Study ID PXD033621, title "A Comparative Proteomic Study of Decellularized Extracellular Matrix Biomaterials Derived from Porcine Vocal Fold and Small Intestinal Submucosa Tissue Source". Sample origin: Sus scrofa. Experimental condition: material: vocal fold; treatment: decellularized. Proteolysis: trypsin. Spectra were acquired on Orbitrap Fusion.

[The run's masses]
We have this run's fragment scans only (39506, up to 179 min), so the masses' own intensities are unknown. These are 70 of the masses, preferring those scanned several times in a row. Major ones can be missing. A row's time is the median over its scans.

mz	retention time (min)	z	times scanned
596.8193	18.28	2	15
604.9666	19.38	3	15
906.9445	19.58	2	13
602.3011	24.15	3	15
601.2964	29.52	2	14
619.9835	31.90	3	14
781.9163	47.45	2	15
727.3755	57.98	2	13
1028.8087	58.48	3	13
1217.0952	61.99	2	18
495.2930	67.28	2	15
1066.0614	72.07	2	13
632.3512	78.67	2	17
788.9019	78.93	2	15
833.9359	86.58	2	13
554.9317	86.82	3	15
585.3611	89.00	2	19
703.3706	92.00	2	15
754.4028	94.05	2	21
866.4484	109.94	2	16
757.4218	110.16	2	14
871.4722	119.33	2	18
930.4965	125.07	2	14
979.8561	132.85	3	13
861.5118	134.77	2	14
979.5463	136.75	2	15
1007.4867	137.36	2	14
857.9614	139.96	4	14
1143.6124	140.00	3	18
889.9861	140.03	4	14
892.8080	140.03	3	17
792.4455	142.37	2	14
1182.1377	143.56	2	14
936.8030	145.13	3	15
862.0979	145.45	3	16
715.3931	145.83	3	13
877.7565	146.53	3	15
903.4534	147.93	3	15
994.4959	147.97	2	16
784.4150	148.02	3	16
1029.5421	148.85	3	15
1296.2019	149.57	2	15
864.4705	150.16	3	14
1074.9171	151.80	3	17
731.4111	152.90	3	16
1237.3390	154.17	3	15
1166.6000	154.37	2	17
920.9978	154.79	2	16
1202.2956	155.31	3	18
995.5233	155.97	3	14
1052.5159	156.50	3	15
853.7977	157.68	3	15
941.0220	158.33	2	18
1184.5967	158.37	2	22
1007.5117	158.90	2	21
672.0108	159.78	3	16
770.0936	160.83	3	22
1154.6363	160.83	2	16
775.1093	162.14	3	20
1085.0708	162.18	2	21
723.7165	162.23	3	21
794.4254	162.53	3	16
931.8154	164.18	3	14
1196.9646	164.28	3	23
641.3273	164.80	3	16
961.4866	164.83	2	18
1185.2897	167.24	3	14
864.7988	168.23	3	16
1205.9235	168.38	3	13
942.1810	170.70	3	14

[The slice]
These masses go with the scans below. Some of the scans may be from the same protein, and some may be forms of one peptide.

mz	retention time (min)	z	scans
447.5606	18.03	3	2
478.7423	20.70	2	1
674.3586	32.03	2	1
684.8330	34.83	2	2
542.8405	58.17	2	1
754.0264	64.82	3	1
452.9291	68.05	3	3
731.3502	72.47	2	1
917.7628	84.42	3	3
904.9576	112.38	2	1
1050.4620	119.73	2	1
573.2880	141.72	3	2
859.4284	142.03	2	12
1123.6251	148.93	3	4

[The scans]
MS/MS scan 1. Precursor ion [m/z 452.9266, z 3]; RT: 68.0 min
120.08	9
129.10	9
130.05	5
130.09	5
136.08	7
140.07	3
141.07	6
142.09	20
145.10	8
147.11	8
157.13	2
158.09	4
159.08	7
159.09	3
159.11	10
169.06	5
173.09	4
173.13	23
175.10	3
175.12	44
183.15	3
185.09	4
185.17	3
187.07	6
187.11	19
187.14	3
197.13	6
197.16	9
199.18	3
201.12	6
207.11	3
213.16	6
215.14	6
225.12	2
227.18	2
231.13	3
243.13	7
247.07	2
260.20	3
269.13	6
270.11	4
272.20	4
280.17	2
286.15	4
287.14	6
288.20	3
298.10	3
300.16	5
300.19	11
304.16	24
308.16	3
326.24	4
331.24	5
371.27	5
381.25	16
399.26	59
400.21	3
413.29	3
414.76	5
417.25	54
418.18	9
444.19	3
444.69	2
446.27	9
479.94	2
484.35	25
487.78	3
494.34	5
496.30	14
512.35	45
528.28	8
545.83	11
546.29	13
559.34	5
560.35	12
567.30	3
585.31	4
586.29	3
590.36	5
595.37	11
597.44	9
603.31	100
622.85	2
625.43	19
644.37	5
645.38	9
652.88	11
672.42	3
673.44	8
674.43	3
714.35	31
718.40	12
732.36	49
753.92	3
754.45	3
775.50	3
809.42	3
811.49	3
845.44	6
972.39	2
Match: K(cm)LVILEGELER
Estimated confidence: 75%
Other possibilities: anything else 25%
Annotated peaks:
- 142.09: b2-NH3++
- 158.09: y1-NH3
- 159.08: int EG-CO
- 159.11: a1
- 169.06: int EG-H2O
- 175.12: y1
- 185.17: int LV-CO
- 187.07: int EG
- 199.18: int IL-CO
- 213.16: int LV
- 215.14: int LE-CO
- 225.12: int LE-H2O
- 227.18: int IL
- 243.13: int LE
- 272.20: a2
- 286.15: y2-H2O
- 287.14: y2-NH3
- 300.16: int LEG
- 300.19: b2
- 304.16: y2
- 326.24: int LVI
- 371.27: a3
- 381.25: b3-H2O
- 399.26: b3
- 417.25: y3
- 484.35: a4
- 494.34: b4-H2O
- 512.35: b4
- 528.28: y4-H2O
- 546.29: y4
- 585.31: y5-H2O
- 586.29: y5-NH3
- 597.44: a5
- 603.31: y5
- 625.43: b5
- 714.35: y6-H2O
- 732.36: y6
- 811.49: b7
- 845.44: y7

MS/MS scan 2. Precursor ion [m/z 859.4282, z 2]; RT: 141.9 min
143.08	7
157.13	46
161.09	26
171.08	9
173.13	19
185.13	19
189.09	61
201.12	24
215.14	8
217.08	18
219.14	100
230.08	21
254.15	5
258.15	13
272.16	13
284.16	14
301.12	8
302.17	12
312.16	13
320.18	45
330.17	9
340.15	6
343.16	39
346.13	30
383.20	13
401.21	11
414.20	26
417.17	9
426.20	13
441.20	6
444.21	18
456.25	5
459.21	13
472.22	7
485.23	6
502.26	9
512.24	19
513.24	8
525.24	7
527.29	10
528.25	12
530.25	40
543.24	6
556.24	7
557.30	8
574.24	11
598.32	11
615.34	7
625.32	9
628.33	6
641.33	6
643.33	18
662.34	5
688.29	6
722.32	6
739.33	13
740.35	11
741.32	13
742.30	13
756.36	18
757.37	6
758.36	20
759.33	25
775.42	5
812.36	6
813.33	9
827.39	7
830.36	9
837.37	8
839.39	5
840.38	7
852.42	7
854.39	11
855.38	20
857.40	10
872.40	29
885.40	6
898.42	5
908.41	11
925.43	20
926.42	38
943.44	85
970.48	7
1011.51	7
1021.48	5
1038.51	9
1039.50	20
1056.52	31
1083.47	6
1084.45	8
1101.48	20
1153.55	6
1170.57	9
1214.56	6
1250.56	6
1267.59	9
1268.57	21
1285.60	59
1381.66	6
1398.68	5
Match: AISEELDNALNDITSL
Estimated confidence: 99%
Other possibilities: -
Annotated peaks:
- 157.13: a2
- 161.09: int TS-CO
- 171.08: int TS-H2O
- 185.13: b2
- 189.09: int TS
- 201.12: y2-H2O
- 215.14: int IT
- 217.08: int SE
- 219.14: y2
- 230.08: int DN
- 254.15: b3-H2O
- 272.16: b3
- 301.12: int DNA
- 302.17: y3-H2O
- 312.16: int ISE-H2O
- 320.18: y3
- 330.17: int ISE
- 343.16: int LDN
- 346.13: int SEE
- 383.20: b4-H2O
- 401.21: b4
- 414.20: int LDNA
- 444.21: int NDIT
- 456.25: int LNDI
- 459.21: int ISEE
- 502.26: a5
- 512.24: b5-H2O
- 530.25: b5
- 625.32: b6-H2O
- 662.34: y6
- 740.35: b7-H2O
- 758.36: b7
- 775.42: y7
- 854.39: b8-H2O
- 855.38: b8-NH3
- 872.40: b8
- 925.43: b9-H2O
- 926.42: b9-NH3
- 943.44: b9
- 1038.51: b10-H2O
- 1039.50: b10-NH3
- 1056.52: b10
- 1153.55: b11-NH3
- 1170.57: b11
- 1267.59: b12-H2O
- 1268.57: b12-NH3
- 1285.60: b12
- 1381.66: b13-NH3
- 1398.68: b13

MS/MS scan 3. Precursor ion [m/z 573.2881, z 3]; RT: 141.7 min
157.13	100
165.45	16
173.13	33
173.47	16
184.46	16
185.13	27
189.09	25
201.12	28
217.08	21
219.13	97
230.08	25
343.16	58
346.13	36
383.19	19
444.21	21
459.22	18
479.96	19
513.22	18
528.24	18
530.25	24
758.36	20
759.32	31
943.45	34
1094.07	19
The same neutral mass as scan 2, at another charge and at about the same time. Recurring here: scan 2's b2, b5, b7, b9 and y2.
Match: AISEELDNALNDITSL
Estimated confidence: 90%
Other possibilities: -
Annotated peaks:
- 157.13: a2
- 185.13: b2
- 189.09: int TS
- 201.12: y2-H2O
- 217.08: int SE
- 219.13: y2
- 230.08: int DN
- 343.16: int LDN
- 346.13: int SEE
- 444.21: int NDIT
- 530.25: b5
- 758.36: b7
- 943.45: b9

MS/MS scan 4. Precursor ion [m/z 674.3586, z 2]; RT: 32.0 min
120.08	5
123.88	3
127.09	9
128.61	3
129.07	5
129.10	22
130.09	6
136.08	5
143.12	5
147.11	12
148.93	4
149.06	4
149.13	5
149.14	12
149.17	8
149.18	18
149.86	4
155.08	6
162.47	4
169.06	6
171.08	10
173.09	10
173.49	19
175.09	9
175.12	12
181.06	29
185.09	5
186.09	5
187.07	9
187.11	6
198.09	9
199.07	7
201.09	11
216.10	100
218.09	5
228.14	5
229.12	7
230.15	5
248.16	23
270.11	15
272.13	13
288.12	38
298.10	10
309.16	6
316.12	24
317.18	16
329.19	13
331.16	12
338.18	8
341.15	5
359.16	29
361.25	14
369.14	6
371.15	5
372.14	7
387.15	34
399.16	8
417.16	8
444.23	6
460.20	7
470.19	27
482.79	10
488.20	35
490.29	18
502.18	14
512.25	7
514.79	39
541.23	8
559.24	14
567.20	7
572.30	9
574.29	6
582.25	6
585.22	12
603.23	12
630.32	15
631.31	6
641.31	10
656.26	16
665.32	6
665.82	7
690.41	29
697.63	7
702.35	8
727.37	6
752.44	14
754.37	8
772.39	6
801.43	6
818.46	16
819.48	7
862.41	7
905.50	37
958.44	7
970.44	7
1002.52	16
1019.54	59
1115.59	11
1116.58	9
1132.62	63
Match: SQLNSQSIEITK
Estimated confidence: 99%
Other possibilities: -
Annotated peaks:
- 129.10: y1-H2O
- 130.09: y1-NH3
- 147.11: y1
- 198.09: b2-H2O
- 199.07: b2-NH3
- 216.10: b2
- 230.15: y2-H2O
- 248.16: y2
- 329.19: b3
- 361.25: y3
- 490.29: y4
- 512.25: b5-H2O
- 690.41: y6
- 801.43: y7-NH3
- 818.46: y7
- 905.50: y8
- 970.44: b9-NH3
- 1002.52: y9-NH3
- 1019.54: y9
- 1115.59: y10-NH3
- 1132.62: y10

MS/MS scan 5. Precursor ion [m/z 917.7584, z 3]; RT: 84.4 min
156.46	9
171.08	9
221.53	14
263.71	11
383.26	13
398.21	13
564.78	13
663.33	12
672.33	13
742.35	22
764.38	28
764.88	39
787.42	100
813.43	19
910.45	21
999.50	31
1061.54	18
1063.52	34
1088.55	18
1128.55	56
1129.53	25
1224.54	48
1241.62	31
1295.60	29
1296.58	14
Match: AYHEQLSVAEITNAC(cm)FEPANQMVK
Estimated confidence: 90%
Other possibilities: -
Annotated peaks:
- 564.78: b10++
- 663.33: b12-NH3++
- 742.35: b6
- 764.38: b14++
- 764.88: b14++ isotope
- 787.42: y7
- 910.45: b8-H2O
- 999.50: b9
- 1063.52: y9
- 1128.55: b10
- 1224.54: y10
- 1241.62: b11
- 1295.60: y11

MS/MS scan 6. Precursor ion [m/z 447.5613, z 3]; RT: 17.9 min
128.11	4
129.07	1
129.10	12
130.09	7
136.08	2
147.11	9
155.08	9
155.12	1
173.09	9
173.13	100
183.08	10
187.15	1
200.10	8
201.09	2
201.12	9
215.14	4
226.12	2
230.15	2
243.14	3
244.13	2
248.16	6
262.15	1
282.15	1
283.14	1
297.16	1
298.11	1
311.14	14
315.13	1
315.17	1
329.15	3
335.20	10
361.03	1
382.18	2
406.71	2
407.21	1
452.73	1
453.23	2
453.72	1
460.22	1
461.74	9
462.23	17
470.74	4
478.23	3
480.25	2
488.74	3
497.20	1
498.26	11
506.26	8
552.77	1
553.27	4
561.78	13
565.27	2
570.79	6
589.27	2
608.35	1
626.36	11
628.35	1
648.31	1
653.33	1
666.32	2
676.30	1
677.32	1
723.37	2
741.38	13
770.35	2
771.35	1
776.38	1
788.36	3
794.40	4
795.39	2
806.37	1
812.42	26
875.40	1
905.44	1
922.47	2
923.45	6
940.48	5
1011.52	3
Match: SLEAQADKYSTK
Estimated confidence: 99%
Other possibilities: -
Annotated peaks:
- 129.10: y1-H2O
- 130.09: y1-NH3
- 136.08: Y immonium
- 147.11: y1
- 173.09: int EA-CO
- 173.13: a2
- 183.08: int EA-H2O
- 200.10: int AQ
- 201.09: int EA
- 201.12: b2
- 215.14: int LE-CO
- 230.15: y2-H2O
- 243.14: int LE
- 244.13: int DK
- 248.16: y2
- 311.14: int EAQ-H2O
- 315.13: int QAD
- 315.17: int ADK
- 329.15: int EAQ
- 335.20: y3
- 406.71: y7++
- 461.74: y8-H2O++
- 462.23: y8-NH3++
- 470.74: y8++
- 478.23: int ADKY
- 480.25: y4-H2O
- 498.26: y4
- 506.26: y9++
- 561.78: y10-H2O++
- 570.79: y10++
- 626.36: y5
- 723.37: y6-H2O
- 741.38: y6
- 795.39: y7-NH3
- 812.42: y7
- 922.47: y8-H2O
- 923.45: y8-NH3
- 940.48: y8
- 1011.52: y9

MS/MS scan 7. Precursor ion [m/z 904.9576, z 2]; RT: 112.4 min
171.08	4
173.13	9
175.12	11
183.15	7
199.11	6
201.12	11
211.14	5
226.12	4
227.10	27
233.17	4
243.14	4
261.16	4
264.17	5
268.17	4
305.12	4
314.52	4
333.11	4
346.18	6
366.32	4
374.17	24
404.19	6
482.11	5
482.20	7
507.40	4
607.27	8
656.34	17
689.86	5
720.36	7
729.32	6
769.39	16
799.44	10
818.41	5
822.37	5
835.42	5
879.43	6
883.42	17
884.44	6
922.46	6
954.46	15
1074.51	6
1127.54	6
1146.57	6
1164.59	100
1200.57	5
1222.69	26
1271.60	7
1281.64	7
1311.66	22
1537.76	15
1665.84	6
Match: SLAPEFPLAYLTSEDR
Estimated confidence: 99%
Other possibilities: -
Annotated peaks:
- 173.13: a2
- 175.12: y1
- 183.15: int PL-CO
- 199.11: int PE-CO
- 201.12: b2
- 211.14: int PL
- 227.10: int PE
- 374.17: int PEF
- 607.27: y5
- 656.34: y11++
- 720.36: y6
- 769.39: y13++
- 883.42: y7
- 954.46: y8
- 1164.59: y10
- 1311.66: y11
- 1537.76: y13

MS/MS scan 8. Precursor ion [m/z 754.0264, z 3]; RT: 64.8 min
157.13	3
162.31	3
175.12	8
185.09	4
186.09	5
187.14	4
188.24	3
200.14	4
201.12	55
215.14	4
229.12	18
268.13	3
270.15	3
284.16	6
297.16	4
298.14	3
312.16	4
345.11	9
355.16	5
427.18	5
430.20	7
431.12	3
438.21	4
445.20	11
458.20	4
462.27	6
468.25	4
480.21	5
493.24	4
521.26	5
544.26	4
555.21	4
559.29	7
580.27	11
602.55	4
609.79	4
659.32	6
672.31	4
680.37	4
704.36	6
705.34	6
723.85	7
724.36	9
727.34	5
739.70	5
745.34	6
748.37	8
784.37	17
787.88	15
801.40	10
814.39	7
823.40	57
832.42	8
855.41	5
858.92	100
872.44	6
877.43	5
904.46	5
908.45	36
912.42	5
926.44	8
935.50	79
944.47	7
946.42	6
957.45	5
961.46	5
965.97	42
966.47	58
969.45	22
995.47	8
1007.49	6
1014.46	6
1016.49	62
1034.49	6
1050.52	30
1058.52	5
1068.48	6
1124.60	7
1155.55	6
Match: DLTDVAAQEAEREGATEEAVR
Estimated confidence: 99%
Other possibilities: -
Annotated peaks:
- 175.12: y1
- 187.14: int LT-CO
- 201.12: a2
- 215.14: int LT
- 229.12: b2
- 312.16: b3-H2O
- 427.18: b4-H2O
- 445.20: b4
- 544.26: b5
- 559.29: y10++
- 659.32: y12++
- 704.36: y6
- 723.85: y13++
- 724.36: y13++ isotope
- 787.88: y14++
- 814.39: b8
- 823.40: y15++
- 832.42: y8
- 858.92: y16++
- 908.45: y17++
- 957.45: y18-NH3++
- 961.46: y9
- 965.97: y18++
- 966.47: y18++ isotope
- 1007.49: y19-H2O++
- 1016.49: y19++
- 1034.49: b20-H2O++
Probable co-eluting peptide: GGDDLDPNYVLSSR, charge 2, m/z 754.35; its peaks: b4 345.11, y4 462.27, y8 935.50, y9 1050.52

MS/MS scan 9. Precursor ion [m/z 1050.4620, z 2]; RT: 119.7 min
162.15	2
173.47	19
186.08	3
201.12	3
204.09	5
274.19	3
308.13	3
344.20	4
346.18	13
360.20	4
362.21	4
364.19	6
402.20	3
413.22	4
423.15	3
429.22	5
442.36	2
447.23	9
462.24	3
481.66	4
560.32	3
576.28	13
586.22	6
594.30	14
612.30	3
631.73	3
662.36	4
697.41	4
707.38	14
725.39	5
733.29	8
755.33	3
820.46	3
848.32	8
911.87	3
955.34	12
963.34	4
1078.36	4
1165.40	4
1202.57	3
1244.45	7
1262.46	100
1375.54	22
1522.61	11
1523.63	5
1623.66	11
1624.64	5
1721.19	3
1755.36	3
Match: ISYLTFLPSDDDFYDC(cm)K
Estimated confidence: 99%
Other possibilities: -
Annotated peaks:
- 201.12: b2
- 308.13: y2
- 344.20: int LTF-H2O
- 346.18: b3-H2O
- 362.21: int LTF
- 364.19: b3
- 423.15: y3
- 560.32: b5-H2O
- 586.22: y4
- 631.73: y10++
- 707.38: b6-H2O
- 725.39: b6
- 733.29: y5
- 820.46: b7-H2O
- 848.32: y6
- 963.34: y7
- 1078.36: y8
- 1165.40: y9
- 1244.45: y10-H2O
- 1262.46: y10
- 1375.54: y11
- 1522.61: y12
- 1623.66: y13

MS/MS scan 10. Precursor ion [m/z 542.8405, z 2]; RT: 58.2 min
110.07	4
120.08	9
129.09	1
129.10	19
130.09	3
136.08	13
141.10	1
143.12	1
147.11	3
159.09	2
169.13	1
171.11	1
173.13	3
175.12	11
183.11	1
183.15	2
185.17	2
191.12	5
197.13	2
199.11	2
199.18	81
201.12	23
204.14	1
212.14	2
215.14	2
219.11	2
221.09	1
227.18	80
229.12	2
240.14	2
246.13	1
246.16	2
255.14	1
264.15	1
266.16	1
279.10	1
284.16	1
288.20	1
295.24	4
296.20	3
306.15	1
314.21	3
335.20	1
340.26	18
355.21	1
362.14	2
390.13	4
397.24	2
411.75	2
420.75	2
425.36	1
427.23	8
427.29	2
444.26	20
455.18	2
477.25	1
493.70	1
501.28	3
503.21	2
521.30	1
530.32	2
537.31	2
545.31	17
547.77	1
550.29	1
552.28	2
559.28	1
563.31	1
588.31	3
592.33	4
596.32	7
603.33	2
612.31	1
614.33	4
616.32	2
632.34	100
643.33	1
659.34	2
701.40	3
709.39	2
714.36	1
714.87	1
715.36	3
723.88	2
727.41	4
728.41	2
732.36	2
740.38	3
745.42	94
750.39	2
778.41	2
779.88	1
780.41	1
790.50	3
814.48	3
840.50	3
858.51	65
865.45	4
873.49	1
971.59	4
Match: LLILSTPTAR
Estimated confidence: 99%
Other possibilities: -
Annotated peaks:
- 171.11: int TP-CO
- 173.13: int LS-CO
- 175.12: y1
- 183.11: int LS-H2O
- 199.11: int TP
- 199.18: a2
- 201.12: int LS
- 227.18: b2
- 246.16: y2
- 264.15: y5-H2O++
- 296.20: int ILS-H2O
- 314.21: int ILS
- 340.26: b3
- 420.75: y8-H2O++
- 427.23: y4-NH3
- 427.29: int LILS
- 444.26: y4
- 545.31: y5
- 614.33: y6-H2O
- 632.34: y6
- 727.41: y7-H2O
- 745.42: y7
- 840.50: y8-H2O
- 858.51: y8
- 971.59: y9

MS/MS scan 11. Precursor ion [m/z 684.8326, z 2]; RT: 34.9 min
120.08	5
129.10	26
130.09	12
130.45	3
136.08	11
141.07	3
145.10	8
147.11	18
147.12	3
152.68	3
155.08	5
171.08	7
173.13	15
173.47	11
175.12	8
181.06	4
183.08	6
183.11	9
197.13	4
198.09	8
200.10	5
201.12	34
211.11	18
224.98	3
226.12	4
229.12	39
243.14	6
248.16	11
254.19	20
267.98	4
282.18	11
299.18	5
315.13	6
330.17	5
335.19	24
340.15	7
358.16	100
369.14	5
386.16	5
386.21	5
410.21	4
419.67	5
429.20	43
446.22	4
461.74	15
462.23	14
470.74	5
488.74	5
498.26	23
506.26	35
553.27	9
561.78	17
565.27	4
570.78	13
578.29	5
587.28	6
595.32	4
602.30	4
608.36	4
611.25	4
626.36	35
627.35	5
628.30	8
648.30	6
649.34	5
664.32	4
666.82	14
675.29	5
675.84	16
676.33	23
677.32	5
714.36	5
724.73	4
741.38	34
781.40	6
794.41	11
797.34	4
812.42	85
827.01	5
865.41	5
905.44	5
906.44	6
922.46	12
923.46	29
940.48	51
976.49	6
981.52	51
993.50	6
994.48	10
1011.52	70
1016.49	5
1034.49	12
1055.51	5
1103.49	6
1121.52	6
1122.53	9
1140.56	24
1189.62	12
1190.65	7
Against scan 6, this peptide measures about 27.99 Da heavier. Shared peaks include scan 6's y5, y6, y7, y8, y8++, y9, y9++ and y10++. Moved by the same mass: that scan's b2 to 229.12.
Match: (fo)-SLEAQADKYSTK
Estimated confidence: 75%
Other possibilities: S(fo)LEAQADKYSTK 15%
Annotated peaks, taking the likeliest candidate:
- 129.10: y1-H2O
- 130.09: y1-NH3
- 136.08: Y immonium
- 147.11: y1
- 200.10: int AQ
- 201.12: a2
- 211.11: b2-H2O
- 229.12: b2
- 243.14: int LE
- 248.16: y2
- 315.13: int QAD
- 330.17: a3
- 335.19: y3
- 340.15: b3-H2O
- 358.16: b3
- 429.20: b4
- 461.74: y8-H2O++
- 462.23: y8-NH3++
- 470.74: y8++
- 498.26: y4
- 506.26: y9++
- 561.78: y10-H2O++
- 570.78: y10++
- 626.36: y5
- 628.30: b6
- 675.84: precursor-H2O++
- 676.33: precursor-NH3++
- 741.38: y6
- 794.41: y7-H2O
- 812.42: y7
- 922.46: y8-H2O
- 923.46: y8-NH3
- 940.48: y8
- 993.50: y9-H2O
- 994.48: y9-NH3
- 1011.52: y9
- 1034.49: b9
- 1121.52: b10
- 1140.56: y10

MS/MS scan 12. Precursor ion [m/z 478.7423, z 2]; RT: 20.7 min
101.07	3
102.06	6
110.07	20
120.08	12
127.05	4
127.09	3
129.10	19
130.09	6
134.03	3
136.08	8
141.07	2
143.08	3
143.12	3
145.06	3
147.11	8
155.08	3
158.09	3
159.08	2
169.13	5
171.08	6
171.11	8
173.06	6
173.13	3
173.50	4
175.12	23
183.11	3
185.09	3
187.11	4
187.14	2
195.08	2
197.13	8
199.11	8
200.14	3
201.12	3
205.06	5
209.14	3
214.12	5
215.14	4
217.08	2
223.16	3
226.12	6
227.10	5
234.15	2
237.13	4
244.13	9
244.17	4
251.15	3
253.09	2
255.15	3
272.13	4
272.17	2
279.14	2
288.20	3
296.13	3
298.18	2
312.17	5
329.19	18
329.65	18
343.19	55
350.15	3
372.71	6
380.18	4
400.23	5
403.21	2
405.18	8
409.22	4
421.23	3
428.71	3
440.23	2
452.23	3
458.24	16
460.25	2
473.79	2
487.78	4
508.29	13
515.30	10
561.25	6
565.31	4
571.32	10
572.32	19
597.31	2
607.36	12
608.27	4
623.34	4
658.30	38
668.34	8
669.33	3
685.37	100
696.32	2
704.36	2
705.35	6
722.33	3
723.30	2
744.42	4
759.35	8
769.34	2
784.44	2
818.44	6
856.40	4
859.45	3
Match: GDVNIEGPR
Estimated confidence: 99%
Other possibilities: -
Annotated peaks:
- 102.06: E immonium
- 145.06: a2
- 158.09: y1-NH3
- 173.06: b2
- 175.12: y1
- 244.13: a3
- 255.15: y2-NH3
- 272.13: b3
- 272.17: y2
- 312.17: y3-NH3
- 329.19: y3
- 343.19: y6++
- 440.23: y4-H2O
- 458.24: y4
- 571.32: y5
- 668.34: y6-NH3
- 685.37: y6
- 784.44: y7

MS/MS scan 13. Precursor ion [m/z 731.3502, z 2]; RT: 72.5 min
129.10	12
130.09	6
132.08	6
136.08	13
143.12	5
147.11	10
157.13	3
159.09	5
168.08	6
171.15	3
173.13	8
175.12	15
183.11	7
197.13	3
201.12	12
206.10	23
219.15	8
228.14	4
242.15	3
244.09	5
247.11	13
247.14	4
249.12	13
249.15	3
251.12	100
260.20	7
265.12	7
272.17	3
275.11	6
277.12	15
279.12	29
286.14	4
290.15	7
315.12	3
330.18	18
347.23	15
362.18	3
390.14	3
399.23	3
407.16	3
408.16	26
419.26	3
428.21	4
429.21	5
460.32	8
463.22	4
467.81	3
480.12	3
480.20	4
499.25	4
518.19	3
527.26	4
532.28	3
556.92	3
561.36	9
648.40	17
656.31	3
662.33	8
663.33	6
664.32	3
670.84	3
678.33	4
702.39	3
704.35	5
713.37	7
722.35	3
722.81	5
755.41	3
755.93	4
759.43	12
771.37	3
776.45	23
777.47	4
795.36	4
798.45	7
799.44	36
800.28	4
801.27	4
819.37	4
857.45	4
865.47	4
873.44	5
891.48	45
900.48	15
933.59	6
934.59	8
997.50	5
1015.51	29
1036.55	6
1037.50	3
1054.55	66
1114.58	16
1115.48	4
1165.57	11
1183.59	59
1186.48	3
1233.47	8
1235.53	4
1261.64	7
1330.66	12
Match: MFEYDQSTLSLK
Estimated confidence: 99%
Other possibilities: -
Annotated peaks:
- 129.10: y1-H2O
- 130.09: y1-NH3
- 136.08: Y immonium
- 147.11: y1
- 173.13: int LS-CO
- 183.11: int LS-H2O
- 201.12: int LS
- 244.09: int DQ
- 249.12: int FE-CO
- 251.12: a2
- 260.20: y2
- 277.12: int FE
- 279.12: b2
- 347.23: y3
- 407.16: int YDQ
- 408.16: b3
- 460.32: y4
- 561.36: y5
- 648.40: y6
- 722.35: precursor-H2O++
- 759.43: y7-NH3
- 776.45: y7
- 891.48: y8
- 1054.55: y9
- 1115.48: b9
- 1165.57: y10-H2O
- 1183.59: y10
- 1330.66: y11

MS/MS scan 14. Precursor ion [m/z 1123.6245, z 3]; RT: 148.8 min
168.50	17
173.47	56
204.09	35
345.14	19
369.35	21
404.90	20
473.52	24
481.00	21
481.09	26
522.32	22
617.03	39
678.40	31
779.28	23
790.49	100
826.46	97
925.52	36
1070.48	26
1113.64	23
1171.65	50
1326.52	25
Match: LPPNVVAVPDVVQASADADILIFVVPHQFIGK
Estimated confidence: 60%
Other possibilities: anything else 40%
Annotated peaks:
- 345.14: int ASAD
- 790.49: b8
- 826.46: y7
- 925.52: y8
- 1171.65: y10

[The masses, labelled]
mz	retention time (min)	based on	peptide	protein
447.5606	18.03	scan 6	SLEAQADKYSTK	TPM2
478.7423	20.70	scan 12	GDVNIEGPR	AHNAK
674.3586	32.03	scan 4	SQLNSQSIEITK	General vesicular transport factor p115 (A0A480JSR1)
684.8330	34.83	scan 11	(fo)-SLEAQADKYSTK (site uncertain)	TPM2
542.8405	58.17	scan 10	LLILSTPTAR	Sushi repeat-containing protein SRPX isoform 1 (A0A480EGI8)
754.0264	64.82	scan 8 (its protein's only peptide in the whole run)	DLTDVAAQEAEREGATEEAVR	MRI1 (rests on one peptide)
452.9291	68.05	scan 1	K(cm)LVILEGELER (uncertain)	TPM2, if the peptide is right
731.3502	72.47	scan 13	MFEYDQSTLSLK	Acid sphingomyelinase-like phosphodiesterase (A0A480YIE4)
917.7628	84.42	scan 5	AYHEQLSVAEITNAC(cm)FEPANQMVK	TUBA1B (or a close relative)
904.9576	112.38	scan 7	SLAPEFPLAYLTSEDR	Carnitine O-palmitoyltransferase 2, mitochondrial (A0A8D1I9E8)
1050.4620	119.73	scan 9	ISYLTFLPSDDDFYDC(cm)K	SLA class II histocompatibility antigen, DQ haplotype D alpha chain (P15981)
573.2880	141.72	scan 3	AISEELDNALNDITSL	TPM2
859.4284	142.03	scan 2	AISEELDNALNDITSL	TPM2
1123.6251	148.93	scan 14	LPPNVVAVPDVVQASADADILIFVVPHQFIGK (uncertain)	GPD1, if the peptide is right

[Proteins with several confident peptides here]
- Scans 2, 3, 6 and 11: 2 peptides of Tropomyosin 2 (TPM2, A0A8D0X948). These scans cover residues 281-292 and 344-359 of its 359 residues. Scan 1 may belong here too.